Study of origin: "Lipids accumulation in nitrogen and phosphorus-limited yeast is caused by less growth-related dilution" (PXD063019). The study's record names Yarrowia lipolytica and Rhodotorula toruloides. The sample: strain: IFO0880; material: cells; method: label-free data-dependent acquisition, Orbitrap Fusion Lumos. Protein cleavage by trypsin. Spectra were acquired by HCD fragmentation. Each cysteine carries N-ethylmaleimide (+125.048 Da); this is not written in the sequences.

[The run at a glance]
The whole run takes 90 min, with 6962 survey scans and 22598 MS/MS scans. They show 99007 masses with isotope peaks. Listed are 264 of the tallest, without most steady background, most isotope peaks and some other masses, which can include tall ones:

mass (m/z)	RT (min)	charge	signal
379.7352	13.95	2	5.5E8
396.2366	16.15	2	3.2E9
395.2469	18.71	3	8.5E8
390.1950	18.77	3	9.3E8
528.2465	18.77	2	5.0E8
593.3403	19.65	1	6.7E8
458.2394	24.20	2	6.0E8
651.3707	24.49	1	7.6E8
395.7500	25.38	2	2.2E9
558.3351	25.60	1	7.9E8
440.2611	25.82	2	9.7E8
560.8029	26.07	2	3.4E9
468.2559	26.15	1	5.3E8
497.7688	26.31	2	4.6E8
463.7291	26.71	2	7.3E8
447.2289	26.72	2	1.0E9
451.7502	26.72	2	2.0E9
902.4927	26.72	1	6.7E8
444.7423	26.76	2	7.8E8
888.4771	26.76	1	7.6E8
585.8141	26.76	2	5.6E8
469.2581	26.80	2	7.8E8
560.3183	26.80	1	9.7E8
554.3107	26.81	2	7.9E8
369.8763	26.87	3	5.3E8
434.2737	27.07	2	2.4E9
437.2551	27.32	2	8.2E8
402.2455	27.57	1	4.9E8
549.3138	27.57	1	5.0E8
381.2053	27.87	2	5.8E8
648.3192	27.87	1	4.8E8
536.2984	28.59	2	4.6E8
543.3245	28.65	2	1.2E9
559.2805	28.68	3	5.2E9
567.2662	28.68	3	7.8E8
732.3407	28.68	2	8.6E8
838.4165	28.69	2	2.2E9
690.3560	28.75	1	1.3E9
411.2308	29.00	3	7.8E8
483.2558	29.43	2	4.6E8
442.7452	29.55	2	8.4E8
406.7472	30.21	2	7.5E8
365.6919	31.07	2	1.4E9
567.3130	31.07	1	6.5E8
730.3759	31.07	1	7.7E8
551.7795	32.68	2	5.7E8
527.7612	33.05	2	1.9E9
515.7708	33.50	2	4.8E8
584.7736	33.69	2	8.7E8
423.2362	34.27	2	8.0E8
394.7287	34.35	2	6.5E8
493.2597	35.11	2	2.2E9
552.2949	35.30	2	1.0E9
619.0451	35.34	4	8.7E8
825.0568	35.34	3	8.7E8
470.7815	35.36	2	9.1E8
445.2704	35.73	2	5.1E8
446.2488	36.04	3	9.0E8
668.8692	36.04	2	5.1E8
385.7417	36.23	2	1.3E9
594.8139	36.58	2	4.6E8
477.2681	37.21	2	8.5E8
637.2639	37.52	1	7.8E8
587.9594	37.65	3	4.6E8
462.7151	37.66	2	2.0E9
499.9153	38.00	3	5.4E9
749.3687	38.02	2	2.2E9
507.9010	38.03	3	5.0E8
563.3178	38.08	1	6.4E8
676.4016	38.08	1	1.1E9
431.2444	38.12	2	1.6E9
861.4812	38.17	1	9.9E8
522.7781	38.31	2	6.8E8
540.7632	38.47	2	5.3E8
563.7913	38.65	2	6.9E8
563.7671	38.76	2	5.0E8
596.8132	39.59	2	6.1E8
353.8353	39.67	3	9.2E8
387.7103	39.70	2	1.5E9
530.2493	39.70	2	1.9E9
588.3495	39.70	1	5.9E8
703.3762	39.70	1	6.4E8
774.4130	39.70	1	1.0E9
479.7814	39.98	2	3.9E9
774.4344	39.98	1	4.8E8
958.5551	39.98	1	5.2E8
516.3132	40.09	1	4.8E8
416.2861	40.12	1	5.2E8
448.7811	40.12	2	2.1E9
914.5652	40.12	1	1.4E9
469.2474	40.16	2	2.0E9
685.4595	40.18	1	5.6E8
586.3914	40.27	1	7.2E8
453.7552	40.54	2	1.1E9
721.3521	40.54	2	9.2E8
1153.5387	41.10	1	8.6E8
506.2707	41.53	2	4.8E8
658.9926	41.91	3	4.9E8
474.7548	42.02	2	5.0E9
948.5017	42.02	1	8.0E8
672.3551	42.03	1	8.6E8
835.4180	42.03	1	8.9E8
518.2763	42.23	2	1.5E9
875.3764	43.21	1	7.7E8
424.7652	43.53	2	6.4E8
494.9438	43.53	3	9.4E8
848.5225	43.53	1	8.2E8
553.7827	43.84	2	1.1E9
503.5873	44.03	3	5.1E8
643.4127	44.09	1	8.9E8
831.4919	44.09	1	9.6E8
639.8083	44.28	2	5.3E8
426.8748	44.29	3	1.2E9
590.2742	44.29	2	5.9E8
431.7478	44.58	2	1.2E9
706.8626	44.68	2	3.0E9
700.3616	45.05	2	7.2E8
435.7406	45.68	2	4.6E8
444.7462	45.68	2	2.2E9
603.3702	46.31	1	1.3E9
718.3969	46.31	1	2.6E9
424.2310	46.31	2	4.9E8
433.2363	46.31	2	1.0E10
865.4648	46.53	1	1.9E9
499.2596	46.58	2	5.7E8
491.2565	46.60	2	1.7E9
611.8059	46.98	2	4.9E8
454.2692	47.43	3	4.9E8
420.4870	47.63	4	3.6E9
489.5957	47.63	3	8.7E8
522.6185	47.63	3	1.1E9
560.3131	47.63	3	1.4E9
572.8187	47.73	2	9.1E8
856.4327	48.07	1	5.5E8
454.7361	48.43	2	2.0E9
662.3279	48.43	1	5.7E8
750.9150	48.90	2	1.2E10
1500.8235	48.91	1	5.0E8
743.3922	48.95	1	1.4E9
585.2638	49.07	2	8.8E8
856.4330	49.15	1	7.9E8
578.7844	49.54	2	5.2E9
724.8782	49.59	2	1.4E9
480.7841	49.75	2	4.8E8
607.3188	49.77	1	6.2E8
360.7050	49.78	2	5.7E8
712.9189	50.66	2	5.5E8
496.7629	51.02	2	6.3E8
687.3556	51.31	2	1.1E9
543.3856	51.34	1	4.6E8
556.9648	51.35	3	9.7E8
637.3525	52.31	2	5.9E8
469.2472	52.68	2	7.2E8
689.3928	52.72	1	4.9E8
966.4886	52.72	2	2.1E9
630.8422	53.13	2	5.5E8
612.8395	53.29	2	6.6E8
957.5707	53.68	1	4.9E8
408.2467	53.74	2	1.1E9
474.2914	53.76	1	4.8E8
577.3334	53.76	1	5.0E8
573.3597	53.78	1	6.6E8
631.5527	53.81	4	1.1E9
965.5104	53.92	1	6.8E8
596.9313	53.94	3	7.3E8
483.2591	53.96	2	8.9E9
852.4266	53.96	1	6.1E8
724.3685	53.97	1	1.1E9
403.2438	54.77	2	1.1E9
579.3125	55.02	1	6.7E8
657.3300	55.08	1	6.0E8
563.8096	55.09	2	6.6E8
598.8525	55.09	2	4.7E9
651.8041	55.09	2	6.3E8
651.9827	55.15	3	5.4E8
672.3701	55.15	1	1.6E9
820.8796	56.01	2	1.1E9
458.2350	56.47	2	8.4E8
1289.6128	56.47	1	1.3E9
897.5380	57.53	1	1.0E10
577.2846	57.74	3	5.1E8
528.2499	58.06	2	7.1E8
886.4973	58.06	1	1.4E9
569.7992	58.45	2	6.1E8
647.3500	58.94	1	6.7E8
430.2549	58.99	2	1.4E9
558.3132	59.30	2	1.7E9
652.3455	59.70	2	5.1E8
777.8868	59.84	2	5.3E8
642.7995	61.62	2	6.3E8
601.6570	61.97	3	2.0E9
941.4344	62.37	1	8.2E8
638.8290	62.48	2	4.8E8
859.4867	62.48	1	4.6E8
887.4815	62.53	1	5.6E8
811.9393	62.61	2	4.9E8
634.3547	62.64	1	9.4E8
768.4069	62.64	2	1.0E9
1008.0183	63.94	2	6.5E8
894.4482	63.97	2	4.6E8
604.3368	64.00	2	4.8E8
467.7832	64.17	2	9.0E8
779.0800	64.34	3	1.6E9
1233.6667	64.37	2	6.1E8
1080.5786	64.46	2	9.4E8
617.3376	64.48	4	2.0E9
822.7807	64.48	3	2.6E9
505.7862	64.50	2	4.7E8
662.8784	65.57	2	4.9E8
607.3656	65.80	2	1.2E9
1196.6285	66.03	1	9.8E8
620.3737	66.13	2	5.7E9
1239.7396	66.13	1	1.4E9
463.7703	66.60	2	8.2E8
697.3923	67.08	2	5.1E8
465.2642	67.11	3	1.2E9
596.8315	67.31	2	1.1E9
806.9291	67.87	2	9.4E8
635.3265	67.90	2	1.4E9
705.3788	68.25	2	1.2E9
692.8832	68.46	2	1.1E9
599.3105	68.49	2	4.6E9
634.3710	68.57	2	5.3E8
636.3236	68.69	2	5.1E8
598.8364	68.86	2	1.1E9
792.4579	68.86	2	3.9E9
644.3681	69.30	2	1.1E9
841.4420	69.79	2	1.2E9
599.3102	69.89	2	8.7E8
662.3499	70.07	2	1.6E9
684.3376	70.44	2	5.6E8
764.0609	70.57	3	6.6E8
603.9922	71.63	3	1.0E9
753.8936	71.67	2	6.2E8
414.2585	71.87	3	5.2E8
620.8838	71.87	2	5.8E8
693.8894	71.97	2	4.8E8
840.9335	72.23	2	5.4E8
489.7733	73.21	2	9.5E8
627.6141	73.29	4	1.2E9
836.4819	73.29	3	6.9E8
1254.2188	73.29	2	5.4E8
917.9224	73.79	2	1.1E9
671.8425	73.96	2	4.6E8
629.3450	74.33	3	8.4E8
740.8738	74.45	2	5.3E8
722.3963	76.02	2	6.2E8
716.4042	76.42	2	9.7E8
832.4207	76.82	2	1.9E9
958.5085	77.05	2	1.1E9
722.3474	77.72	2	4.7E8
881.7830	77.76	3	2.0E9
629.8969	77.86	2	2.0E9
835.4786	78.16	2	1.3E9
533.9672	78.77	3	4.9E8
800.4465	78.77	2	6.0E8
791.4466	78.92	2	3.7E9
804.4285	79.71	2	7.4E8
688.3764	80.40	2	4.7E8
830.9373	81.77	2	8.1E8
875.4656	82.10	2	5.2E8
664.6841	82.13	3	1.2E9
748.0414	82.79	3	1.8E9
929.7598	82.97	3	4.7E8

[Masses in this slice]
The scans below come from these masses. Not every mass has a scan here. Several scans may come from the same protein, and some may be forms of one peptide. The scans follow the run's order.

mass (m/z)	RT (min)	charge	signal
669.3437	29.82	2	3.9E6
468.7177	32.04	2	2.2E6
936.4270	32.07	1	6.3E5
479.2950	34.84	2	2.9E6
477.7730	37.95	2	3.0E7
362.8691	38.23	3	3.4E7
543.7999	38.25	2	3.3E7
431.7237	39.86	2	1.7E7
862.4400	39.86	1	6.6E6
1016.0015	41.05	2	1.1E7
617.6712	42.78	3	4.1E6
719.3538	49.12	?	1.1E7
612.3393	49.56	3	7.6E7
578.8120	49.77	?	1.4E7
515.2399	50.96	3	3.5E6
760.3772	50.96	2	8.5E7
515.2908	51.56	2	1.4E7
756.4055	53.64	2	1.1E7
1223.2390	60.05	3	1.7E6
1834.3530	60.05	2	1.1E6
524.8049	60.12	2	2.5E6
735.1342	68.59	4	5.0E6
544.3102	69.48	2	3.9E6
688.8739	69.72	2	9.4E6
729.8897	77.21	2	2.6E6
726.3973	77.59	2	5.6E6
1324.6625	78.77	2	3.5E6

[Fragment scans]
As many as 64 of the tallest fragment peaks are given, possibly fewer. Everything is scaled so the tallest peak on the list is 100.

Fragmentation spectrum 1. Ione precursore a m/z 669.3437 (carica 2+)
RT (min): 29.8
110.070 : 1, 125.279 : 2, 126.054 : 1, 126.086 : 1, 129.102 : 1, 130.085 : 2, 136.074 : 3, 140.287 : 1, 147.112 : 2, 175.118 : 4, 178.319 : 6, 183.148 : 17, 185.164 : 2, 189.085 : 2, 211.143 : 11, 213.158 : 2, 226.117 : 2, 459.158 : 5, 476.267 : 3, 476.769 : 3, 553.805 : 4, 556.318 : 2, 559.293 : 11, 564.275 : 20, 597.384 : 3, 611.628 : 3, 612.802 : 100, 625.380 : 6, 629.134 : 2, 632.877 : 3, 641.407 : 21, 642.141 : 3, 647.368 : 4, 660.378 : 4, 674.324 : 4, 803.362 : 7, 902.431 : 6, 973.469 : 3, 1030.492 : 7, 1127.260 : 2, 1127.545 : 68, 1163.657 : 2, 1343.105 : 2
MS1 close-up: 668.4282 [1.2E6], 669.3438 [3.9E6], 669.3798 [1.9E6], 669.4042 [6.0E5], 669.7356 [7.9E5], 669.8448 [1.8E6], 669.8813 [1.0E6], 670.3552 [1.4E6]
ID: LPPGAVEDGAAGQR [near certain]
Source protein: mitogen-activated protein kinase kinase (AAT19DRAFT_15073, A0A2T0A9M0)
Fragment matches:
y1	175.118
a2	183.148
b2	211.143
PGA internal	226.117
y6	559.293
y12++	564.275
y13++	612.802
y7	674.324
y8	803.362
y9	902.431
y10	973.469
y11	1030.492
y12	1127.545

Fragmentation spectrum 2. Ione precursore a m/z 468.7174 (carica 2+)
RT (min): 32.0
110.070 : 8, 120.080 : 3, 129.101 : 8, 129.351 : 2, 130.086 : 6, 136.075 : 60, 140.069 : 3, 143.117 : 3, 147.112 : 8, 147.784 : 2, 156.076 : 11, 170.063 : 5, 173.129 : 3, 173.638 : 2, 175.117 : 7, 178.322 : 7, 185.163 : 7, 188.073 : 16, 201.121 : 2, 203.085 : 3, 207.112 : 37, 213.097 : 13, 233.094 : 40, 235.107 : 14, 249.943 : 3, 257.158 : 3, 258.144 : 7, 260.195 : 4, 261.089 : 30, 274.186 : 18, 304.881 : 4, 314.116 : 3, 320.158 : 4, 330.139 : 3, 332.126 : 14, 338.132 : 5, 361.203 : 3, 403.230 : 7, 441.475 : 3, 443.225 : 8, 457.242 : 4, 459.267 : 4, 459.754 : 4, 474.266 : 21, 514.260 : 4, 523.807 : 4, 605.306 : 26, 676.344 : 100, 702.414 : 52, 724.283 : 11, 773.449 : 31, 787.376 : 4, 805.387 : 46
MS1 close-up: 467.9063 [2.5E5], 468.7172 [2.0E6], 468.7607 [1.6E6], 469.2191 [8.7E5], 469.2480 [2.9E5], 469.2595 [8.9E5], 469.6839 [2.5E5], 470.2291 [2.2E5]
ID: MEAMAEVR [near certain]
Source protein: BY PROTMAP: gi|647399608|emb|CDR44506.1| RHTO0S09e05138g1_1 [Rhodosporidium toruloides] (FGENESH: predicted gene_11.134, A0A0K3CM68)
Fragment matches:
y1	175.117
AM internal	203.085
a2	233.094
y2-NH3	257.158
b2	261.089
y2	274.186
b3-H2O	314.116
b3	332.126
y3	403.230
y4-NH3	457.242
y4	474.266
y5	605.306
y6	676.344
y7-H2O	787.376
y7	805.387

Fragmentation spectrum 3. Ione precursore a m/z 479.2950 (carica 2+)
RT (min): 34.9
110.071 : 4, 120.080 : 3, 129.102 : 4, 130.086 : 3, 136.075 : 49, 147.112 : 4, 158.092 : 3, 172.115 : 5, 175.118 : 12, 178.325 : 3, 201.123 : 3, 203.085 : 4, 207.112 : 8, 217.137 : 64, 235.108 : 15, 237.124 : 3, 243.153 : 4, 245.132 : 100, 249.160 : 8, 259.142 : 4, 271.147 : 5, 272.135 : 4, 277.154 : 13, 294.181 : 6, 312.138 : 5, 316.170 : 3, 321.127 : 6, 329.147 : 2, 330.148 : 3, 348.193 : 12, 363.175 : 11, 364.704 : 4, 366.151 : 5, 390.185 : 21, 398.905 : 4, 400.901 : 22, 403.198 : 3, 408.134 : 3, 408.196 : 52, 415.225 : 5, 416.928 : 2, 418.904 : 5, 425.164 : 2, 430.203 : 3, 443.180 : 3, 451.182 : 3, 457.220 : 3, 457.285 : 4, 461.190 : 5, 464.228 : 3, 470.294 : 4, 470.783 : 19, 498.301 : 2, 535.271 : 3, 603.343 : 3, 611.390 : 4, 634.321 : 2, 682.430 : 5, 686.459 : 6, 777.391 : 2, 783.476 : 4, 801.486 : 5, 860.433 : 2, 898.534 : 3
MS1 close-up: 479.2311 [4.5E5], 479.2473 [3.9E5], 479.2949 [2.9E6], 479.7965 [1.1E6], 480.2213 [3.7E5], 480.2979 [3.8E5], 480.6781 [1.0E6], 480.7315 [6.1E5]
ID: RDLIIATR [very likely]
Source protein: BY PROTMAP: gi|647399608|emb|CDR44506.1| RHTO0S09e05138g1_1 [Rhodosporidium toruloides] (FGENESH: predicted gene_11.134, A0A0K3CM68)
Fragment matches:
y1-NH3	158.092
y1	175.118
y2-NH3	259.142
b2	272.135
parent-H2O++	470.294
parent-NH3++	470.783
b4	498.301
b5	611.390
b6	682.430
y6	686.459
b7	783.476
y7	801.486

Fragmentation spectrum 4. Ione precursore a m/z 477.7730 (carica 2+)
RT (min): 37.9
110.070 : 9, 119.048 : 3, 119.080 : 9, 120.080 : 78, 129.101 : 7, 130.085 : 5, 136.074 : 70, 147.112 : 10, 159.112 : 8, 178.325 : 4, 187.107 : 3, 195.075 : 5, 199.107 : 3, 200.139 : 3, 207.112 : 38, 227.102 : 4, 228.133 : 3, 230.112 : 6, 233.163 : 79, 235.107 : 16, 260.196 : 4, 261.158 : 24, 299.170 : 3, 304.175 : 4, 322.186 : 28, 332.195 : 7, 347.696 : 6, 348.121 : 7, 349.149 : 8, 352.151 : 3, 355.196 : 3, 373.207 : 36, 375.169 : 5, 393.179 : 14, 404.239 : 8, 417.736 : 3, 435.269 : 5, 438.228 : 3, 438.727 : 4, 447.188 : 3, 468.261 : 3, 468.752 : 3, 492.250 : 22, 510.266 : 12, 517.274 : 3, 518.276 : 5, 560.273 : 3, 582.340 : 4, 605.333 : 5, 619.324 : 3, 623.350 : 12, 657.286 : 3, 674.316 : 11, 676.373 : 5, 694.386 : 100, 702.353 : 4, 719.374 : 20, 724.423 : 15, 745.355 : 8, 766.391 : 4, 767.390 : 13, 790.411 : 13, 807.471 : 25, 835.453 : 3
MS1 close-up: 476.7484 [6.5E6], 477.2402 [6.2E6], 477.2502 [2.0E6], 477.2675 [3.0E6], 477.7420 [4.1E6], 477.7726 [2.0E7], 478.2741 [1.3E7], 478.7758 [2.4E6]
ID: FLALHPEK [near certain]
Source protein: BY PROTMAP: gi|647399608|emb|CDR44506.1| RHTO0S09e05138g1_1 [Rhodosporidium toruloides] (FGENESH: predicted gene_11.134, A0A0K3CM68)
Fragment matches:
imm(H)	110.070
imm(F)	120.080
y1-H2O	129.101
y1-NH3	130.085
y1	147.112
PE-CO internal	199.107
PE internal	227.102
a2	233.163
b2	261.158
ALH internal	322.186
b3	332.195
y6++	347.696
y3-H2O	355.196
y3	373.207
y7++	404.239
LALH internal	435.269
y4-H2O	492.250
y4	510.266
b5	582.340
y5-H2O	605.333
y5	623.350
y6-H2O	676.373
y6	694.386
y7	807.471

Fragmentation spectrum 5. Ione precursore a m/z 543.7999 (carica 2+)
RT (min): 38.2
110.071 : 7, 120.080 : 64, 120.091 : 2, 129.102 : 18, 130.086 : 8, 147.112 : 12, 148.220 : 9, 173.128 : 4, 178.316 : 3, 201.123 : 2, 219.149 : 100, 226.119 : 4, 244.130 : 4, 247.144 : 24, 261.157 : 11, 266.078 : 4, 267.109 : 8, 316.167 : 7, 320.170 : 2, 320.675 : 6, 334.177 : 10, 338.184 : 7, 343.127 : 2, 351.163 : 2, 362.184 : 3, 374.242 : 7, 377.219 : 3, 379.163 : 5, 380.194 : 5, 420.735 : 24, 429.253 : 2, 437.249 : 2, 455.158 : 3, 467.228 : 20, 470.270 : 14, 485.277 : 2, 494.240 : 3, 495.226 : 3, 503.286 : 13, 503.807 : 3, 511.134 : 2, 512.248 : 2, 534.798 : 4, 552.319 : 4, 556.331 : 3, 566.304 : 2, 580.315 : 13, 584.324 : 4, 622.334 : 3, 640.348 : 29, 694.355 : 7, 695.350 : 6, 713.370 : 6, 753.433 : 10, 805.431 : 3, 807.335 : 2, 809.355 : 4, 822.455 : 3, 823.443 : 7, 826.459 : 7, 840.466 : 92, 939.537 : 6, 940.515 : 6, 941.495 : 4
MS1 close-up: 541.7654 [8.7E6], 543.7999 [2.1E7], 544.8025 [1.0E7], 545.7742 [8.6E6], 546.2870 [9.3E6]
ID: FVSLHEINK [near certain]
Source protein: DNA-directed RNA polymerase III subunit RPC3 (FGENESH: predicted gene_4.142, A0A0K3CD82)
Fragment matches:
imm(H)	110.071
imm(F)	120.080
y1-H2O	129.102
y1-NH3	130.086
y1	147.112
SL-CO internal	173.128
SL internal	201.123
a2	219.149
y2-NH3	244.130
b2	247.144
y2	261.157
HE internal	267.109
b3-H2O	316.167
y5++	320.675
b3	334.177
SLH internal	338.184
LHE-H2O internal	362.184
y3	374.242
y6++	377.219
LHE internal	380.194
y7++	420.735
b4-H2O	429.253
SLHE internal	467.228
y8++	470.270
y4-H2O	485.277
HEIN internal	494.240
y4	503.286
parent-H2O++	534.798
a5	556.331
b5-H2O	566.304
b5	584.324
y5-H2O	622.334
y5	640.348
b6-H2O	695.350
b6	713.370
y6	753.433
y7-H2O	822.455
y7-NH3	823.443
b7	826.459
y7	840.466
y8	939.537

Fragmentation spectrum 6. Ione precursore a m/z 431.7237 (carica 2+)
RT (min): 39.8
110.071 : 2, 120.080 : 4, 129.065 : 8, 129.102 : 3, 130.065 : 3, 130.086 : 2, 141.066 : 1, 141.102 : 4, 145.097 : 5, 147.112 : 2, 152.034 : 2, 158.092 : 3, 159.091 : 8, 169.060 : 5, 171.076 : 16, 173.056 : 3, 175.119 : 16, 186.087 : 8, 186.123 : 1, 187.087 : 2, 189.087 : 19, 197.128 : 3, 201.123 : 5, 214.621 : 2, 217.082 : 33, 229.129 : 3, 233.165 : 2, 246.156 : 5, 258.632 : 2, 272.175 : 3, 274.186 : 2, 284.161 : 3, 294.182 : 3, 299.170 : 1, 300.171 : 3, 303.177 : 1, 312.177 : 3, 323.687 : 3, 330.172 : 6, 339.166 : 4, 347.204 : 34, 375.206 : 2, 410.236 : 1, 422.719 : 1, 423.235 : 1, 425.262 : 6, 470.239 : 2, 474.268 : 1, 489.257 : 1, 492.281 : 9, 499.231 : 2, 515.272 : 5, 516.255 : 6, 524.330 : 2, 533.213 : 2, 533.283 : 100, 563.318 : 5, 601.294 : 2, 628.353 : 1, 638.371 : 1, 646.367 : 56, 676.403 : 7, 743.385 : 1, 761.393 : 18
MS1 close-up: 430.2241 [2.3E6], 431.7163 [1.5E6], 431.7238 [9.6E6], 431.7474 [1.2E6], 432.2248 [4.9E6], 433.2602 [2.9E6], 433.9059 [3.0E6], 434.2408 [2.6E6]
ID: TDIWTAR [near certain]
Source protein: BY PROTMAP: gi|647399608|emb|CDR44506.1| RHTO0S09e05138g1_1 [Rhodosporidium toruloides] (FGENESH: predicted gene_11.134, A0A0K3CM68)
Fragment matches:
y1-NH3	158.092
imm(W)	159.091
y1	175.119
a2	189.087
b2	217.082
y2-NH3	229.129
y2	246.156
y4-NH3++	258.632
IW-CO internal	272.175
IW internal	300.171
y5++	323.687
y3	347.204
parent-H2O++	422.719
y4-H2O	515.272
y4	533.283
y5-H2O	628.353
y5	646.367
y6-H2O	743.385
y6	761.393

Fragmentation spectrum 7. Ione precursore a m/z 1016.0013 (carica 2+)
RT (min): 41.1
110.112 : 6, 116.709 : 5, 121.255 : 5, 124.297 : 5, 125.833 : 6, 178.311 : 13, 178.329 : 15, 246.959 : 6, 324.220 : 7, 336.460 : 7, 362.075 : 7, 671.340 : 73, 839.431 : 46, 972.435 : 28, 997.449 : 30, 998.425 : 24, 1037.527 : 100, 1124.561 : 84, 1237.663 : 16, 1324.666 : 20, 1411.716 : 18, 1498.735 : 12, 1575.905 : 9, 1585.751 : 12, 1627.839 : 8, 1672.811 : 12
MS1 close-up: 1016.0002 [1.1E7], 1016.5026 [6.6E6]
ID: SLGTSSSSSLSPTPAPGPSSAR [very likely]
Source protein: mitogen-activated protein kinase kinase (AAT19DRAFT_15073, A0A2T0A9M0)
Fragment matches:
y7	671.340
y9	839.431
y11	1037.527
y12	1124.561
y13	1237.663
y14	1324.666
y15	1411.716
y16	1498.735
y17	1585.751
y18	1672.811

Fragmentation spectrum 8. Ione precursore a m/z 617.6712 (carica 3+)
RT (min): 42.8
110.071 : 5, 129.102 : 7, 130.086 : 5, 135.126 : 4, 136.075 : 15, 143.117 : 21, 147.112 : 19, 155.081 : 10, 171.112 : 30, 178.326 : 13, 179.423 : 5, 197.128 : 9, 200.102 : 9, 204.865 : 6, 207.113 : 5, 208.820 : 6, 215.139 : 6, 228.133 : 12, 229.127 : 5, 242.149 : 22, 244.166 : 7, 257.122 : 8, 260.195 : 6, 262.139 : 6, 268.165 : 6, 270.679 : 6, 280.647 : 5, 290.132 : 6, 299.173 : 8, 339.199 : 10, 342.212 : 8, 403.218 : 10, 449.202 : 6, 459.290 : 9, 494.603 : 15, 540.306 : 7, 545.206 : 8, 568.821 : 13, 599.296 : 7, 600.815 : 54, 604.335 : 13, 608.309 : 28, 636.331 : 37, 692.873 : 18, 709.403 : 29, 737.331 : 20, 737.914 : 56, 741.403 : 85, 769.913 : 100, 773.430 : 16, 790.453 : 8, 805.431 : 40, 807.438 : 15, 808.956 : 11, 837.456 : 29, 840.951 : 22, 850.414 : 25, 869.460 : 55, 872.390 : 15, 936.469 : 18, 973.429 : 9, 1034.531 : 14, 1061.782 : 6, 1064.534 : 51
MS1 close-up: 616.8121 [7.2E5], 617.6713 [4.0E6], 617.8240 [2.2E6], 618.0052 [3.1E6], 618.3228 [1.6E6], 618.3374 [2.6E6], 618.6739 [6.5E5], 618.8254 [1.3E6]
ID: IGAAGPLAGGGVRPVGGM[Oxidation]AAR [very likely]
Source protein: mitogen-activated protein kinase kinase (AAT19DRAFT_15073, A0A2T0A9M0)
Fragment matches:
a2	143.117
GP internal	155.081
b2	171.112
PV internal	197.128
GAA internal	200.102
y2-NH3	229.127
b3	242.149
GAAG internal	257.122
GPL internal	268.165
LAGG internal	299.173
AGPL internal	339.199
y13++	600.815
y14-CH4SO++	604.335
y14++	636.331
y15++	692.873
y16-CH4SO++	709.403
y17-CH4SO++	737.914
y16++	741.403
y17++	769.913
y18-CH4SO++	773.430
y18++	805.431
y20-CH4SO++	837.456
y19++	840.951
y20++	869.460

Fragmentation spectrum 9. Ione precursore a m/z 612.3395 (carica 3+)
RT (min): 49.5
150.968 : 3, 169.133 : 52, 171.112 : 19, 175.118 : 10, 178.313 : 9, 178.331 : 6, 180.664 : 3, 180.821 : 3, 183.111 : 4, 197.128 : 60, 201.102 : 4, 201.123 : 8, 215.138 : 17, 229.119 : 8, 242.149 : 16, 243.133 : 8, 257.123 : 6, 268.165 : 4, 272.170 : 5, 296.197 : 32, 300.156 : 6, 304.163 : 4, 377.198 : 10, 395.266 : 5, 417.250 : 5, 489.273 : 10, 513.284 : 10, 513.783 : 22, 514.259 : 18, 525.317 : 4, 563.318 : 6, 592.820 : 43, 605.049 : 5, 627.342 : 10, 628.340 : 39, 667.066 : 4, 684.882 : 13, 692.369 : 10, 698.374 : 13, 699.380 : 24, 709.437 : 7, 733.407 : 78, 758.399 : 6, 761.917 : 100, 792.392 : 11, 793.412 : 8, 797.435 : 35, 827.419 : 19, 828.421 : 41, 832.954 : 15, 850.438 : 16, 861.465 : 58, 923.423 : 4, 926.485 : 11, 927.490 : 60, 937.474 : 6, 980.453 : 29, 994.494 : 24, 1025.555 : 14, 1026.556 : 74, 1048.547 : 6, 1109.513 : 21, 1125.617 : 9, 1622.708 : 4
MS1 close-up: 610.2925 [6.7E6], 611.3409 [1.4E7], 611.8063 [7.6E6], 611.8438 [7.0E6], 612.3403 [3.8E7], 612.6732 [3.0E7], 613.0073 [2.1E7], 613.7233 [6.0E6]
Relative to scan 8, this peptide measures about 16.00 Da lighter. Shared peaks include that scan's b2 and b3. Shifted by that mass, divided by the ion's charge: that scan's y13++ to 592.820, y14++ to 628.340, y15++ to 684.882, y16++ to 733.407, y17++ to 761.917.
ID: IGAAGPLAGGGVRPVGGMAAR [near certain]
Source protein: mitogen-activated protein kinase kinase (AAT19DRAFT_15073, A0A2T0A9M0)
Fragment matches:
b2	171.112
y1	175.118
b3	242.149
GAAG internal	257.123
GPL internal	268.165
y13++	592.820
y14++	628.340
y15++	684.882
y16++	733.407
y8	758.399
y17++	761.917
y18++	797.435
y19++	832.954
y20++	861.465
Probable co-eluting peptide: LDGSGTFQLER [z=2] - b2 229.119, y2 304.163, y5 692.369, y7 850.438, y8 937.474, y9 994.494

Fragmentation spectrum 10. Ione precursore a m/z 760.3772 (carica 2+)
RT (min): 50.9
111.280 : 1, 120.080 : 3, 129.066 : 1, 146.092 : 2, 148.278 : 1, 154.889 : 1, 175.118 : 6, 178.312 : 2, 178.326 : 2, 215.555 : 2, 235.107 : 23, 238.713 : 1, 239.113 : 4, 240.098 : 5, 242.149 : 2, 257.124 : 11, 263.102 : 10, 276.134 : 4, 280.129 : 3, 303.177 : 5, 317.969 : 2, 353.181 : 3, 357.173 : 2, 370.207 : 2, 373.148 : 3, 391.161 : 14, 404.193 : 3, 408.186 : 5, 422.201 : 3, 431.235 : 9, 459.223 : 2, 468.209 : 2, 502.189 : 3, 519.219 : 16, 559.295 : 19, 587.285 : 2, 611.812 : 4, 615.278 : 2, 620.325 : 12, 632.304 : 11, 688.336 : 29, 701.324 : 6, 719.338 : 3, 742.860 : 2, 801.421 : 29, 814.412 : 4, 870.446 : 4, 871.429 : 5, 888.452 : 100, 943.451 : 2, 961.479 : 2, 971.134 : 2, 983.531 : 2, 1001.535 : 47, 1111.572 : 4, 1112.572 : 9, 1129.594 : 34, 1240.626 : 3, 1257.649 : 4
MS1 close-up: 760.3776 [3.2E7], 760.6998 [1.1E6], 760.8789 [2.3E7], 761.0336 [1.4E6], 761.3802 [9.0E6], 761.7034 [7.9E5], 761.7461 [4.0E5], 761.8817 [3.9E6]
ID: DFQQLSLEQQQR [near certain]
Source protein: mitogen-activated protein kinase kinase (AAT19DRAFT_15073, A0A2T0A9M0)
Fragment matches:
imm(F)	120.080
y1	175.118
a2	235.107
QL internal	242.149
QQ internal	257.124
b2	263.102
FQ internal	276.134
y2	303.177
QQL internal	370.207
b3-H2O	373.148
b3	391.161
FQQ internal	404.193
y3	431.235
b4-NH3	502.189
b4	519.219
y4	559.295
b5-NH3	615.278
y10-H2O++	620.325
b5	632.304
y5	688.336
b6-H2O	701.324
b6	719.338
y6	801.421
b7-H2O	814.412
y7-H2O	870.446
y7-NH3	871.429
y7	888.452
b8-H2O	943.451
y8-H2O	983.531
y8	1001.535
y9-NH3	1112.572
y9	1129.594
y10-NH3	1240.626
y10	1257.649

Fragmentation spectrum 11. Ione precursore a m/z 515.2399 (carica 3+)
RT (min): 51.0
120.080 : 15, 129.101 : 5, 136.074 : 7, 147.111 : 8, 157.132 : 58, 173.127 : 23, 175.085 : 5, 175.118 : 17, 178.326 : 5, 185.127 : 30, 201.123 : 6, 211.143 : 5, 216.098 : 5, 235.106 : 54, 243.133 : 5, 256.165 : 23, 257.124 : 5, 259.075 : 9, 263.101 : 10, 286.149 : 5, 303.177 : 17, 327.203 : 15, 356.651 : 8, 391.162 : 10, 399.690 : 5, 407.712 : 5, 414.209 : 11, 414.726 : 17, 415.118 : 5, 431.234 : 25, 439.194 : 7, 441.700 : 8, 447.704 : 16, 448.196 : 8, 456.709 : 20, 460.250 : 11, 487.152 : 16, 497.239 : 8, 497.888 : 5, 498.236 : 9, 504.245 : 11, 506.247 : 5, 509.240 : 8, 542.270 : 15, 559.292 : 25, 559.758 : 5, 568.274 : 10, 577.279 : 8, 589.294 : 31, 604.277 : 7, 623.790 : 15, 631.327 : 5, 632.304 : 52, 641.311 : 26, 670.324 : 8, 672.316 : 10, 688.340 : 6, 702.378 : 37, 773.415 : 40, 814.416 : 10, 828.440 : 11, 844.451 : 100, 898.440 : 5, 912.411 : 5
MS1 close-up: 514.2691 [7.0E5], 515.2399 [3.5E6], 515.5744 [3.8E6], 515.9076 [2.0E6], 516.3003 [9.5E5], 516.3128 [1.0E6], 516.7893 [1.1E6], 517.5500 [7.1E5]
Relative to scan 10, this peptide measures about 23.96 Da heavier. Shared peaks include that scan's b2, b3, b5, y1, y2, y3 and y4. Shifted by that mass: scan 10's y7 to 912.411.
ID: DFQQLSLEQQQR and an aluminium ion in place of three protons (+23.958 Da), position not fixed by the fragments [very likely]
Source protein: mitogen-activated protein kinase kinase (AAT19DRAFT_15073, A0A2T0A9M0)
Fragment matches:
imm(F)	120.080
y1	175.118
a2	235.106
b2	263.101
y2-NH3	286.149
y2	303.177
y5++	356.651
b3	391.162
y3-NH3	414.209
y3	431.234
y7-H2O++	447.704
y7-NH3++	448.196
y7++	456.709
y8-H2O++	504.245
parent-H2O+++	509.240
y4-NH3	542.270
y4	559.292
y9-H2O++	568.274
y9++	577.279
b5	632.304
y10++	641.311
b7-H2O	814.416
y7	912.411

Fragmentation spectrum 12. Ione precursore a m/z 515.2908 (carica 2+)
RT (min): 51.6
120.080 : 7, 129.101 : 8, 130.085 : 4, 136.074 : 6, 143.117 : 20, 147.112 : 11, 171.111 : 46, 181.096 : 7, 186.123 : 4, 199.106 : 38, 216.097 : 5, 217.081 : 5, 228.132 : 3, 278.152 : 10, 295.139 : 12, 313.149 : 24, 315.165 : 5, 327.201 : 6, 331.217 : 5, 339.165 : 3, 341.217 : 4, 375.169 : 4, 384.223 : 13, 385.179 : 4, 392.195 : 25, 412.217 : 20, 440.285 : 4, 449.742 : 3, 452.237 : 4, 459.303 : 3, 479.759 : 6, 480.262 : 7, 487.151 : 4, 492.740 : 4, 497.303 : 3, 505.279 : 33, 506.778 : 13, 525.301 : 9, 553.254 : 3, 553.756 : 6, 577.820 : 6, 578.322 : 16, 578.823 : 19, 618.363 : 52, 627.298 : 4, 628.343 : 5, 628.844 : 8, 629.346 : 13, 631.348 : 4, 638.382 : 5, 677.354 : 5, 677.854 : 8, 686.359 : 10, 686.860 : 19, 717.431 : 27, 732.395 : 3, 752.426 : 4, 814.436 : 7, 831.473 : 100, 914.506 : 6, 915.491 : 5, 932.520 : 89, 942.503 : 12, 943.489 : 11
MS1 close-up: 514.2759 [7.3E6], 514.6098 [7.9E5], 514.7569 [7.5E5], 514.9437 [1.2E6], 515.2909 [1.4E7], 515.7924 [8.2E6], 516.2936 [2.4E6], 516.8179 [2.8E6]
ID: PTNVLLNMK [near certain]
Source protein: mitogen-activated protein kinase kinase (AAT19DRAFT_15073, A0A2T0A9M0)
Fragment matches:
y1-H2O	129.101
y1-NH3	130.085
y1	147.112
a2	171.111
b2-H2O	181.096
b2	199.106
TN internal	216.097
LN internal	228.132
y2	278.152
b3-H2O	295.139
b3	313.149
TNV internal	315.165
NVL internal	327.201
LLN internal	341.217
y3-NH3	375.169
a4	384.223
y3	392.195
b4	412.217
NVLL internal	440.285
a5	497.303
y4	505.279
parent-NH3++	506.778
b5	525.301
y5	618.363
b6	638.382
y6	717.431
b7	752.426
y7	831.473
y8-H2O	914.506
y8-NH3	915.491
y8	932.520

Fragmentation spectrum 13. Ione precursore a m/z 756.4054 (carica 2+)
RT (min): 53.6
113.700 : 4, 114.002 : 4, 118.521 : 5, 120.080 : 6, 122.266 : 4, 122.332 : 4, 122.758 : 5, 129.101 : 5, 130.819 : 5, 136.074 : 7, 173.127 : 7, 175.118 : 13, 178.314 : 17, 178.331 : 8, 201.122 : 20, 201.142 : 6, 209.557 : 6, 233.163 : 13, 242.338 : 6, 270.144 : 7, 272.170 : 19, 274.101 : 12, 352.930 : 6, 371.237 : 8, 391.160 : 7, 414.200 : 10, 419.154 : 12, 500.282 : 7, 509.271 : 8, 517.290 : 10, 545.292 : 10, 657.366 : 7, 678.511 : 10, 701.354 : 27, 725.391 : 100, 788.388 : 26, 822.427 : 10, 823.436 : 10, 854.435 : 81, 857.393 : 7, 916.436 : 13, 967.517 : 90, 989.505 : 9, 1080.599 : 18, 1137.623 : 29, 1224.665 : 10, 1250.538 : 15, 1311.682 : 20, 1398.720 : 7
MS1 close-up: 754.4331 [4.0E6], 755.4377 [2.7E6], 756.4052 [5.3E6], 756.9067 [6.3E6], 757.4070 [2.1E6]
ID: LSSSGLIEPQEVPR [near certain]
Source protein: DNA-directed RNA polymerase III subunit RPC3 (FGENESH: predicted gene_4.142, A0A0K3CD82)
Fragment matches:
a2	173.127
y1	175.118
b2	201.122
b3-H2O	270.144
y2	272.170
y3	371.237
b5-H2O	414.200
y4	500.282
b6	545.292
y6	725.391
y7	854.435
y8	967.517
y9	1080.599
y10	1137.623
y11	1224.665
y12	1311.682
y13	1398.720

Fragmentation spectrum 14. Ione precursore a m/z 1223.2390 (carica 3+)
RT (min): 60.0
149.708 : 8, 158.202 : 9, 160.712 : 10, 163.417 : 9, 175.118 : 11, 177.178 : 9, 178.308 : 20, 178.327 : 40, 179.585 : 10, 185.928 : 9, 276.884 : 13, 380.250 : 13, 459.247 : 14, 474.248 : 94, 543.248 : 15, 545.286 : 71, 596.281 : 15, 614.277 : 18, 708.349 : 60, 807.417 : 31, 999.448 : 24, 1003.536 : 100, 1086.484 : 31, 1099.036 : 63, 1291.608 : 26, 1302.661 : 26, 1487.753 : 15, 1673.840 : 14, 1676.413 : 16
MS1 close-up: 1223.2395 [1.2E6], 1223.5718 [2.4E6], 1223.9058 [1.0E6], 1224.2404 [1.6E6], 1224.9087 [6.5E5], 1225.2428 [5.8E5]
ID: SQAGQAAADAQSPSSGGPPSLEGEGGAGNQPVVYAPAMR [very likely]
Source protein: BY PROTMAP: gi|647399608|emb|CDR44506.1| RHTO0S09e05138g1_1 [Rhodosporidium toruloides] (FGENESH: predicted gene_11.134, A0A0K3CM68)
Fragment matches:
y1	175.118
y4	474.248
b6	543.248
y5	545.286
b7-H2O	596.281
y6	708.349
y7	807.417
b11	999.448
y9	1003.536
b12	1086.484
y22++	1099.036
y27++	1291.608
y12	1302.661
y15	1487.753

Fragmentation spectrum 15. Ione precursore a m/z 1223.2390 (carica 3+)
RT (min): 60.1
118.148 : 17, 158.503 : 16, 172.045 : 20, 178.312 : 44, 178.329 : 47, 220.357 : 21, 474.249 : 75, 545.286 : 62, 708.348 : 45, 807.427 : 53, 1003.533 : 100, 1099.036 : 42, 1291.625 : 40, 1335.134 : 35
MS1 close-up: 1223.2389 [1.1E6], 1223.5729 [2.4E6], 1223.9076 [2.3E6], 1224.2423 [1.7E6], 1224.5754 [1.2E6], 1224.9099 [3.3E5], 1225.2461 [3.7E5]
The same precursor as scan 14 and at about the same time. Recurring here: scan 14's y4, y5, y6, y9, y22++ and y27++.
ID: SQAGQAAADAQSPSSGGPPSLEGEGGAGNQPVVYAPAMR [toss-up]
Source protein: BY PROTMAP: gi|647399608|emb|CDR44506.1| RHTO0S09e05138g1_1 [Rhodosporidium toruloides] (FGENESH: predicted gene_11.134, A0A0K3CM68), if the peptide is right
Fragment matches:
y4	474.249
y5	545.286
y6	708.348
y9	1003.533
y22++	1099.036
y27++	1291.625
y28++	1335.134

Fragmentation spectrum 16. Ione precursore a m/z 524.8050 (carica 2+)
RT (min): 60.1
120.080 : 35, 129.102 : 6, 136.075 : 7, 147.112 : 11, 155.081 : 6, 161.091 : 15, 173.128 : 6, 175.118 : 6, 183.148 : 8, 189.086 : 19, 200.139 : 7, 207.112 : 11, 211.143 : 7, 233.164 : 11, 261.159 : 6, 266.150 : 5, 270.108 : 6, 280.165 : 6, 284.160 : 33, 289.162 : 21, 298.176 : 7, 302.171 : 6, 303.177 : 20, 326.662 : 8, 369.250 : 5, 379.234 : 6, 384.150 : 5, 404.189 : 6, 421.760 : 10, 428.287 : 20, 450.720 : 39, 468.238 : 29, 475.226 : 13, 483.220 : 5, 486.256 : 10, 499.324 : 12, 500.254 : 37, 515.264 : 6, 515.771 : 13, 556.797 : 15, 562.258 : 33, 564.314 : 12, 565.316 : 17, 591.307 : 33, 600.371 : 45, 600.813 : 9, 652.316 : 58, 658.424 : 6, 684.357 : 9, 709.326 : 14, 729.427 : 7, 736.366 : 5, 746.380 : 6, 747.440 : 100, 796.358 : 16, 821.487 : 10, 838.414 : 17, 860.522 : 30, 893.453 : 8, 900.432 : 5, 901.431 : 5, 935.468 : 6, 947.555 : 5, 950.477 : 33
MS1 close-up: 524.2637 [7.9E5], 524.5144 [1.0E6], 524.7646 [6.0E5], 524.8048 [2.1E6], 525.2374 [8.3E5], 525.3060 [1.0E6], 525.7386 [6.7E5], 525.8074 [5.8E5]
ID: TSIFTAPLAK [near certain]
Source protein: BY PROTMAP: gi|647399608|emb|CDR44506.1| RHTO0S09e05138g1_1 [Rhodosporidium toruloides] (FGENESH: predicted gene_11.134, A0A0K3CM68)
Fragment matches:
imm(F)	120.080
y1-H2O	129.102
y1	147.112
a2	161.091
b2	189.086
y2-H2O	200.139
b3-H2O	284.160
b3	302.171
y8-H2O++	421.760
y4	428.287
y5	499.324
y6	600.371
y7-H2O	729.427
y7	747.440
y8	860.522
y9	947.555

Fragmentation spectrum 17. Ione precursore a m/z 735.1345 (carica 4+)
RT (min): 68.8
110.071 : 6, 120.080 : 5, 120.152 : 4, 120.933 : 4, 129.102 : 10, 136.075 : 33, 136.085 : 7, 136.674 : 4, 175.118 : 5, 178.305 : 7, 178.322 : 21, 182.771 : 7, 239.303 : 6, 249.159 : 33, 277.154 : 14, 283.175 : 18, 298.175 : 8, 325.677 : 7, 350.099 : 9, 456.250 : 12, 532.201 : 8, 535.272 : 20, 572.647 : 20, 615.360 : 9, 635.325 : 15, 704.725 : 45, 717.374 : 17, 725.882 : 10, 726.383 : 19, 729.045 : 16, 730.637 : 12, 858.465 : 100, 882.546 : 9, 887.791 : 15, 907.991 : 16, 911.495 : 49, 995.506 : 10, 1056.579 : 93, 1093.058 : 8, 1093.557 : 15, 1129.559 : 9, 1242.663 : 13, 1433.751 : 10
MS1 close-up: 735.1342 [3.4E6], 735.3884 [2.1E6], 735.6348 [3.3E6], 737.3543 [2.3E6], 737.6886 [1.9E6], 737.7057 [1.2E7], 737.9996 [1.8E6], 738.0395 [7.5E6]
ID: LYTSDM[Oxidation]VPSIVPGKPELVHNEPVPFR [very likely]
Source protein: BY PROTMAP: gi|647399608|emb|CDR44506.1| RHTO0S09e05138g1_1 [Rhodosporidium toruloides] (FGENESH: predicted gene_11.134, A0A0K3CM68)
Fragment matches:
imm(H)	110.071
imm(F)	120.080
imm(Y)	136.075
y1	175.118
a2	249.159
b2	277.154
PGK internal	283.175
PSI internal	298.175
SDM[Oxidation] internal	350.099
y15+++	572.647
y5	615.360
y19+++	704.725
y12++	717.374
y6-H2O	726.383
parent-H2O++++	730.637
y15++	858.465
y24+++	887.791
y16++	907.991
y8	995.506
y19++	1056.579
y12	1433.751

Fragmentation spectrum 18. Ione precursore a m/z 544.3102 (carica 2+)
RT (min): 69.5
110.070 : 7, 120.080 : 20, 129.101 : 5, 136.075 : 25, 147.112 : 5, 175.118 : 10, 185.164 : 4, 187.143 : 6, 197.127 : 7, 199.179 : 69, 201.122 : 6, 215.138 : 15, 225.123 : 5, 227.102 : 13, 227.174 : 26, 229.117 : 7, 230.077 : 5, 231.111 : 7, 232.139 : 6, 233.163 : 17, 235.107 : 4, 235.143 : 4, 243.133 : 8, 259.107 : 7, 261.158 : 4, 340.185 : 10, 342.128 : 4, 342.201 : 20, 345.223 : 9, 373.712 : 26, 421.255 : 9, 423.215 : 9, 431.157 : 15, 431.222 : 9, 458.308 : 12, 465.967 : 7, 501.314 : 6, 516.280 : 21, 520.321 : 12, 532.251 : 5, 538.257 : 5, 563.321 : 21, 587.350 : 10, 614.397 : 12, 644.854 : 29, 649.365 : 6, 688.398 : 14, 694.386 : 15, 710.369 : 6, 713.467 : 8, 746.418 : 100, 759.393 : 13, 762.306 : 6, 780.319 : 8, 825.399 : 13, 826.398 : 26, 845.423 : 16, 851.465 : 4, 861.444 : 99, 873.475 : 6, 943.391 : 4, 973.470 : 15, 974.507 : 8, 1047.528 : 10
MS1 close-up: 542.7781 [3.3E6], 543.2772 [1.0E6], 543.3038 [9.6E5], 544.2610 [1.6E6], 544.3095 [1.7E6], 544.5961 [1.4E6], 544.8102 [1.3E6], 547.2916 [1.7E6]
ID: LIDPEVFVR [near certain]
Source protein: RHTO0S02e15148g1_1 (RHTO0S_02e15148g, A0A061AK32)
Fragment matches:
imm(F)	120.080
y1	175.118
a2	199.179
ID-CO internal	201.122
PE internal	227.102
b2	227.174
ID internal	229.117
DPE internal	342.128
b3	342.201
y6++	373.712
y3	421.255
y7++	431.222
y4	520.321
y5	649.365
y6	746.418
y7	861.444

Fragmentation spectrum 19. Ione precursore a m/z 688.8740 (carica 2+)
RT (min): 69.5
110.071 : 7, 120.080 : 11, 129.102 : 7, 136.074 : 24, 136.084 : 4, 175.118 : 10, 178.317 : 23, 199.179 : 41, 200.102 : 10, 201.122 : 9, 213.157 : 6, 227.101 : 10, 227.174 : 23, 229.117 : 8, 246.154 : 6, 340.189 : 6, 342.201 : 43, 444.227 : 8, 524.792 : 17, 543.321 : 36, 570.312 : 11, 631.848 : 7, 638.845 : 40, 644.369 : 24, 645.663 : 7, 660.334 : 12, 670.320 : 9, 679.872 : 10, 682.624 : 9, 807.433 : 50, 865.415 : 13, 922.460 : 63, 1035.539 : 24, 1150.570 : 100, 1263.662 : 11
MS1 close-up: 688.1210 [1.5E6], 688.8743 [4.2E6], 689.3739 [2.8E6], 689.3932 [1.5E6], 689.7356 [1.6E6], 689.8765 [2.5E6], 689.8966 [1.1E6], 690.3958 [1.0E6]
ID: ILDLDYTPSIAR [near certain]
Source protein: BY PROTMAP: gi|647400271|emb|CDR45588.1| RHTO0S11e02322g1_1 [Rhodosporidium toruloides] (FGENESH: predicted gene_3.85, A0A0K3CA99)
Fragment matches:
imm(Y)	136.074
y1	175.118
a2	199.179
SI internal	201.122
b2	227.174
LD internal	229.117
y2	246.154
b3	342.201
y5	543.321
b5	570.312
y6	644.369
parent-H2O++	679.872
y7	807.433
y8	922.460
y9	1035.539
y10	1150.570
y11	1263.662

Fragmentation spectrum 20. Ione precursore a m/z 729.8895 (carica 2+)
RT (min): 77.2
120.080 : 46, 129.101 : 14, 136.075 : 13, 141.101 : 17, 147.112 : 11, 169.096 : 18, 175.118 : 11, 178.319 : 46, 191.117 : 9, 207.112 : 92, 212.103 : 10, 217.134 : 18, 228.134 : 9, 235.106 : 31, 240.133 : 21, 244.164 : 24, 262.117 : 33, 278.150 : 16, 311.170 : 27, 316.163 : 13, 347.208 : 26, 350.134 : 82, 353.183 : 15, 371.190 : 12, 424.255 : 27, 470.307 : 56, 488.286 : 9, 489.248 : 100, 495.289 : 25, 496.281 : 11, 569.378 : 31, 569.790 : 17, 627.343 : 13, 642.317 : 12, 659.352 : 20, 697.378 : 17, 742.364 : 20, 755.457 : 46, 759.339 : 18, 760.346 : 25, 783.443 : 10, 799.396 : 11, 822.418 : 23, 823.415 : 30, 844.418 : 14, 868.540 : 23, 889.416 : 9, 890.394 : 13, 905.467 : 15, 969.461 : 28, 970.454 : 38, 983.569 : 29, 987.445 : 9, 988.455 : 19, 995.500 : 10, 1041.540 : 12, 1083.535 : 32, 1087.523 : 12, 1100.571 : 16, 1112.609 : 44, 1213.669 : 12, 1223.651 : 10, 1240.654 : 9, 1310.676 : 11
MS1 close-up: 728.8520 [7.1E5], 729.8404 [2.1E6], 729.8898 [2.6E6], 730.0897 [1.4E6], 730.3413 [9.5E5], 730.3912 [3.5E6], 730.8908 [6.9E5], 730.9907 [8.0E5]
ID: FAQEDLWVPVVR [near certain]
Source protein: MoaB/Mog domain-containing protein (FGENESH: predicted gene_8.350, A0A0K3CFY6)
Fragment matches:
imm(F)	120.080
y1	175.118
a2	191.117
y4	470.307
y5	569.378
y6	755.457
y7	868.540
b7	890.394
y8	983.569
y9	1112.609
y10-NH3	1223.651
y10	1240.654

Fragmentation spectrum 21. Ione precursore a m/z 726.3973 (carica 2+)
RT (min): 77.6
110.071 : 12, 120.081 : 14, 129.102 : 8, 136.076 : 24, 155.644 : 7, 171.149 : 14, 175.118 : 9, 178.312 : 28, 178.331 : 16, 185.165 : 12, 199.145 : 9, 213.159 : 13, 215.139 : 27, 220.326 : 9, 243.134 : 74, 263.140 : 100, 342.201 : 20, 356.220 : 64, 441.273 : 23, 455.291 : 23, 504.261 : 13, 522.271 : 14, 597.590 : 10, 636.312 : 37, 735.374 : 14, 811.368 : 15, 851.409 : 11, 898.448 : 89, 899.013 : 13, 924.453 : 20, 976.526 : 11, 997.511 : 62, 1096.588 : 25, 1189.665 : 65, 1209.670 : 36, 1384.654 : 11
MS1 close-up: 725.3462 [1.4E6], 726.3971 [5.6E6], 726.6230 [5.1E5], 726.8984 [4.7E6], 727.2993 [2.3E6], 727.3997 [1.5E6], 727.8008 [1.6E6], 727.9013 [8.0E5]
ID: IELVVPTHSVNPF [very likely]
Source protein: BY PROTMAP: gi|647400271|emb|CDR45588.1| RHTO0S11e02322g1_1 [Rhodosporidium toruloides] (FGENESH: predicted gene_3.85, A0A0K3CA99)
Fragment matches:
imm(H)	110.071
imm(F)	120.081
VV-CO internal	171.149
LV-CO internal	185.165
VV internal	199.145
LV internal	213.159
a2	215.139
b2	243.134
y2	263.140
ELV internal	342.201
b3	356.220
ELVV internal	441.273
b4	455.291
PTHSV internal	522.271
PTHSVN internal	636.312
y8	898.448
y9	997.511
y10	1096.588
b11	1189.665
y11	1209.670

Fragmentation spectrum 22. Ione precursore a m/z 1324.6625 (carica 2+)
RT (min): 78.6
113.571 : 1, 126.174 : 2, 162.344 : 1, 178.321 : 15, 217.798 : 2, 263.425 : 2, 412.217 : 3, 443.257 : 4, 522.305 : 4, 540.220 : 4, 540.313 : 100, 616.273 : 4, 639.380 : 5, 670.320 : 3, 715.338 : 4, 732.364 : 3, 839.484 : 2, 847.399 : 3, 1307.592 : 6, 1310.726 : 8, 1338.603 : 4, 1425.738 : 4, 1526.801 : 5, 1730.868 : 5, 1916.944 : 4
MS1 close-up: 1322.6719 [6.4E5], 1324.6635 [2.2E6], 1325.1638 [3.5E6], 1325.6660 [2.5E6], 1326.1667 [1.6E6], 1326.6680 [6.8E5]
ID: LGNYANVDAGFTDPLSSSSLVPPAQK [very likely]
Source protein: RHTO0S02e15148g1_1 (RHTO0S_02e15148g, A0A061AK32)
Fragment matches:
y4	443.257
y5	540.313
b6-NH3	616.273
y6	639.380
b7-NH3	715.338
b7	732.364
y8	839.484
b8	847.399
y13	1310.726
b13	1338.603
y14	1425.738
y15	1526.801
y17	1730.868
y19	1916.944

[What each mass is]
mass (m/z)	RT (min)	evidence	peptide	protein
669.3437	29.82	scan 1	LPPGAVEDGAAGQR	mitogen-activated protein kinase kinase (A0A2T0A9M0)
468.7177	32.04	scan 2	MEAMAEVR	BY PROTMAP: gi|647399608|emb|CDR44506.1| RHTO0S09e05138g1_1 [Rhodosporidium toruloides] (A0A0K3CM68)
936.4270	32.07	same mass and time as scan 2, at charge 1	MEAMAEVR	BY PROTMAP: gi|647399608|emb|CDR44506.1| RHTO0S09e05138g1_1 [Rhodosporidium toruloides] (A0A0K3CM68)
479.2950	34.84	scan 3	RDLIIATR	BY PROTMAP: gi|647399608|emb|CDR44506.1| RHTO0S09e05138g1_1 [Rhodosporidium toruloides] (A0A0K3CM68)
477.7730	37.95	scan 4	FLALHPEK	BY PROTMAP: gi|647399608|emb|CDR44506.1| RHTO0S09e05138g1_1 [Rhodosporidium toruloides] (A0A0K3CM68)
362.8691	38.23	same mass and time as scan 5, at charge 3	FVSLHEINK	DNA-directed RNA polymerase III subunit RPC3 (A0A0K3CD82)
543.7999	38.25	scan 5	FVSLHEINK	DNA-directed RNA polymerase III subunit RPC3 (A0A0K3CD82)
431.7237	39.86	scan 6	TDIWTAR	BY PROTMAP: gi|647399608|emb|CDR44506.1| RHTO0S09e05138g1_1 [Rhodosporidium toruloides] (A0A0K3CM68)
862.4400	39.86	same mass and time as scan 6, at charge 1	TDIWTAR	BY PROTMAP: gi|647399608|emb|CDR44506.1| RHTO0S09e05138g1_1 [Rhodosporidium toruloides] (A0A0K3CM68)
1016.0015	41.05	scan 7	SLGTSSSSSLSPTPAPGPSSAR	mitogen-activated protein kinase kinase (A0A2T0A9M0)
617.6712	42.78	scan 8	IGAAGPLAGGGVRPVGGM[Oxidation]AAR	mitogen-activated protein kinase kinase (A0A2T0A9M0)
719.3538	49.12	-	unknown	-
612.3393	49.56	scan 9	IGAAGPLAGGGVRPVGGMAAR	mitogen-activated protein kinase kinase (A0A2T0A9M0)
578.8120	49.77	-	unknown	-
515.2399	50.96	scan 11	DFQQLSLEQQQR + an aluminium ion in place of three protons (+23.958 Da) (site open)	mitogen-activated protein kinase kinase (A0A2T0A9M0)
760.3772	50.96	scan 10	DFQQLSLEQQQR	mitogen-activated protein kinase kinase (A0A2T0A9M0)
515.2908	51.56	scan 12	PTNVLLNMK	mitogen-activated protein kinase kinase (A0A2T0A9M0)
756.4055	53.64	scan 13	LSSSGLIEPQEVPR	DNA-directed RNA polymerase III subunit RPC3 (A0A0K3CD82)
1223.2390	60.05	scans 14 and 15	SQAGQAAADAQSPSSGGPPSLEGEGGAGNQPVVYAPAMR	BY PROTMAP: gi|647399608|emb|CDR44506.1| RHTO0S09e05138g1_1 [Rhodosporidium toruloides] (A0A0K3CM68)
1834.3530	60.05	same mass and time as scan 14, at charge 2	SQAGQAAADAQSPSSGGPPSLEGEGGAGNQPVVYAPAMR	BY PROTMAP: gi|647399608|emb|CDR44506.1| RHTO0S09e05138g1_1 [Rhodosporidium toruloides] (A0A0K3CM68)
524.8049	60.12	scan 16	TSIFTAPLAK	BY PROTMAP: gi|647399608|emb|CDR44506.1| RHTO0S09e05138g1_1 [Rhodosporidium toruloides] (A0A0K3CM68)
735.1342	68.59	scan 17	LYTSDM[Oxidation]VPSIVPGKPELVHNEPVPFR	BY PROTMAP: gi|647399608|emb|CDR44506.1| RHTO0S09e05138g1_1 [Rhodosporidium toruloides] (A0A0K3CM68)
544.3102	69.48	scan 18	LIDPEVFVR	RHTO0S02e15148g1_1 (A0A061AK32)
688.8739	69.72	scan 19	ILDLDYTPSIAR	BY PROTMAP: gi|647400271|emb|CDR45588.1| RHTO0S11e02322g1_1 [Rhodosporidium toruloides] (A0A0K3CA99)
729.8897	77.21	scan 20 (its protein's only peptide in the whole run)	FAQEDLWVPVVR	MoaB/Mog domain-containing protein (A0A0K3CFY6) (rests on one peptide)
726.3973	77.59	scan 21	IELVVPTHSVNPF	BY PROTMAP: gi|647400271|emb|CDR45588.1| RHTO0S11e02322g1_1 [Rhodosporidium toruloides] (A0A0K3CA99)
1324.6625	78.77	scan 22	LGNYANVDAGFTDPLSSSSLVPPAQK	RHTO0S02e15148g1_1 (A0A061AK32)

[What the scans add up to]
- Scans 1, 7, 8, 9, 10, 11 and 12: 5 peptides of mitogen-activated protein kinase kinase (AAT19DRAFT_15073, A0A2T0A9M0). These scans cover residues 12-23, 117-138, 258-278, 311-324 and 512-520 of its 679 residues.
- Scans 2, 3, 4, 6, 14, 16 and 17: 7 peptides of BY PROTMAP: gi|647399608|emb|CDR44506.1| RHTO0S09e05138g1_1 [Rhodosporidium toruloides] (FGENESH: predicted gene_11.134, A0A0K3CM68). These scans cover residues 218-256, 381-388, 505-512, 1564-1581, 3493-3499 and 3570-3595 of its 3720 residues. Scan 15 may belong here too.
- Scans 5 and 13: 2 peptides of DNA-directed RNA polymerase III subunit RPC3 (FGENESH: predicted gene_4.142, A0A0K3CD82). These scans cover residues 354-362 and 496-509 of its 616 residues.
- Scans 18 and 22: 2 peptides of RHTO0S02e15148g1_1 (RHTO0S_02e15148g, A0A061AK32). These scans cover residues 118-143 and 620-628 of its 735 residues.
- Scans 19 and 21: 2 peptides of BY PROTMAP: gi|647400271|emb|CDR45588.1| RHTO0S11e02322g1_1 [Rhodosporidium toruloides] (FGENESH: predicted gene_3.85, A0A0K3CA99). These scans cover residues 294-306 and 423-434 of its 570 residues.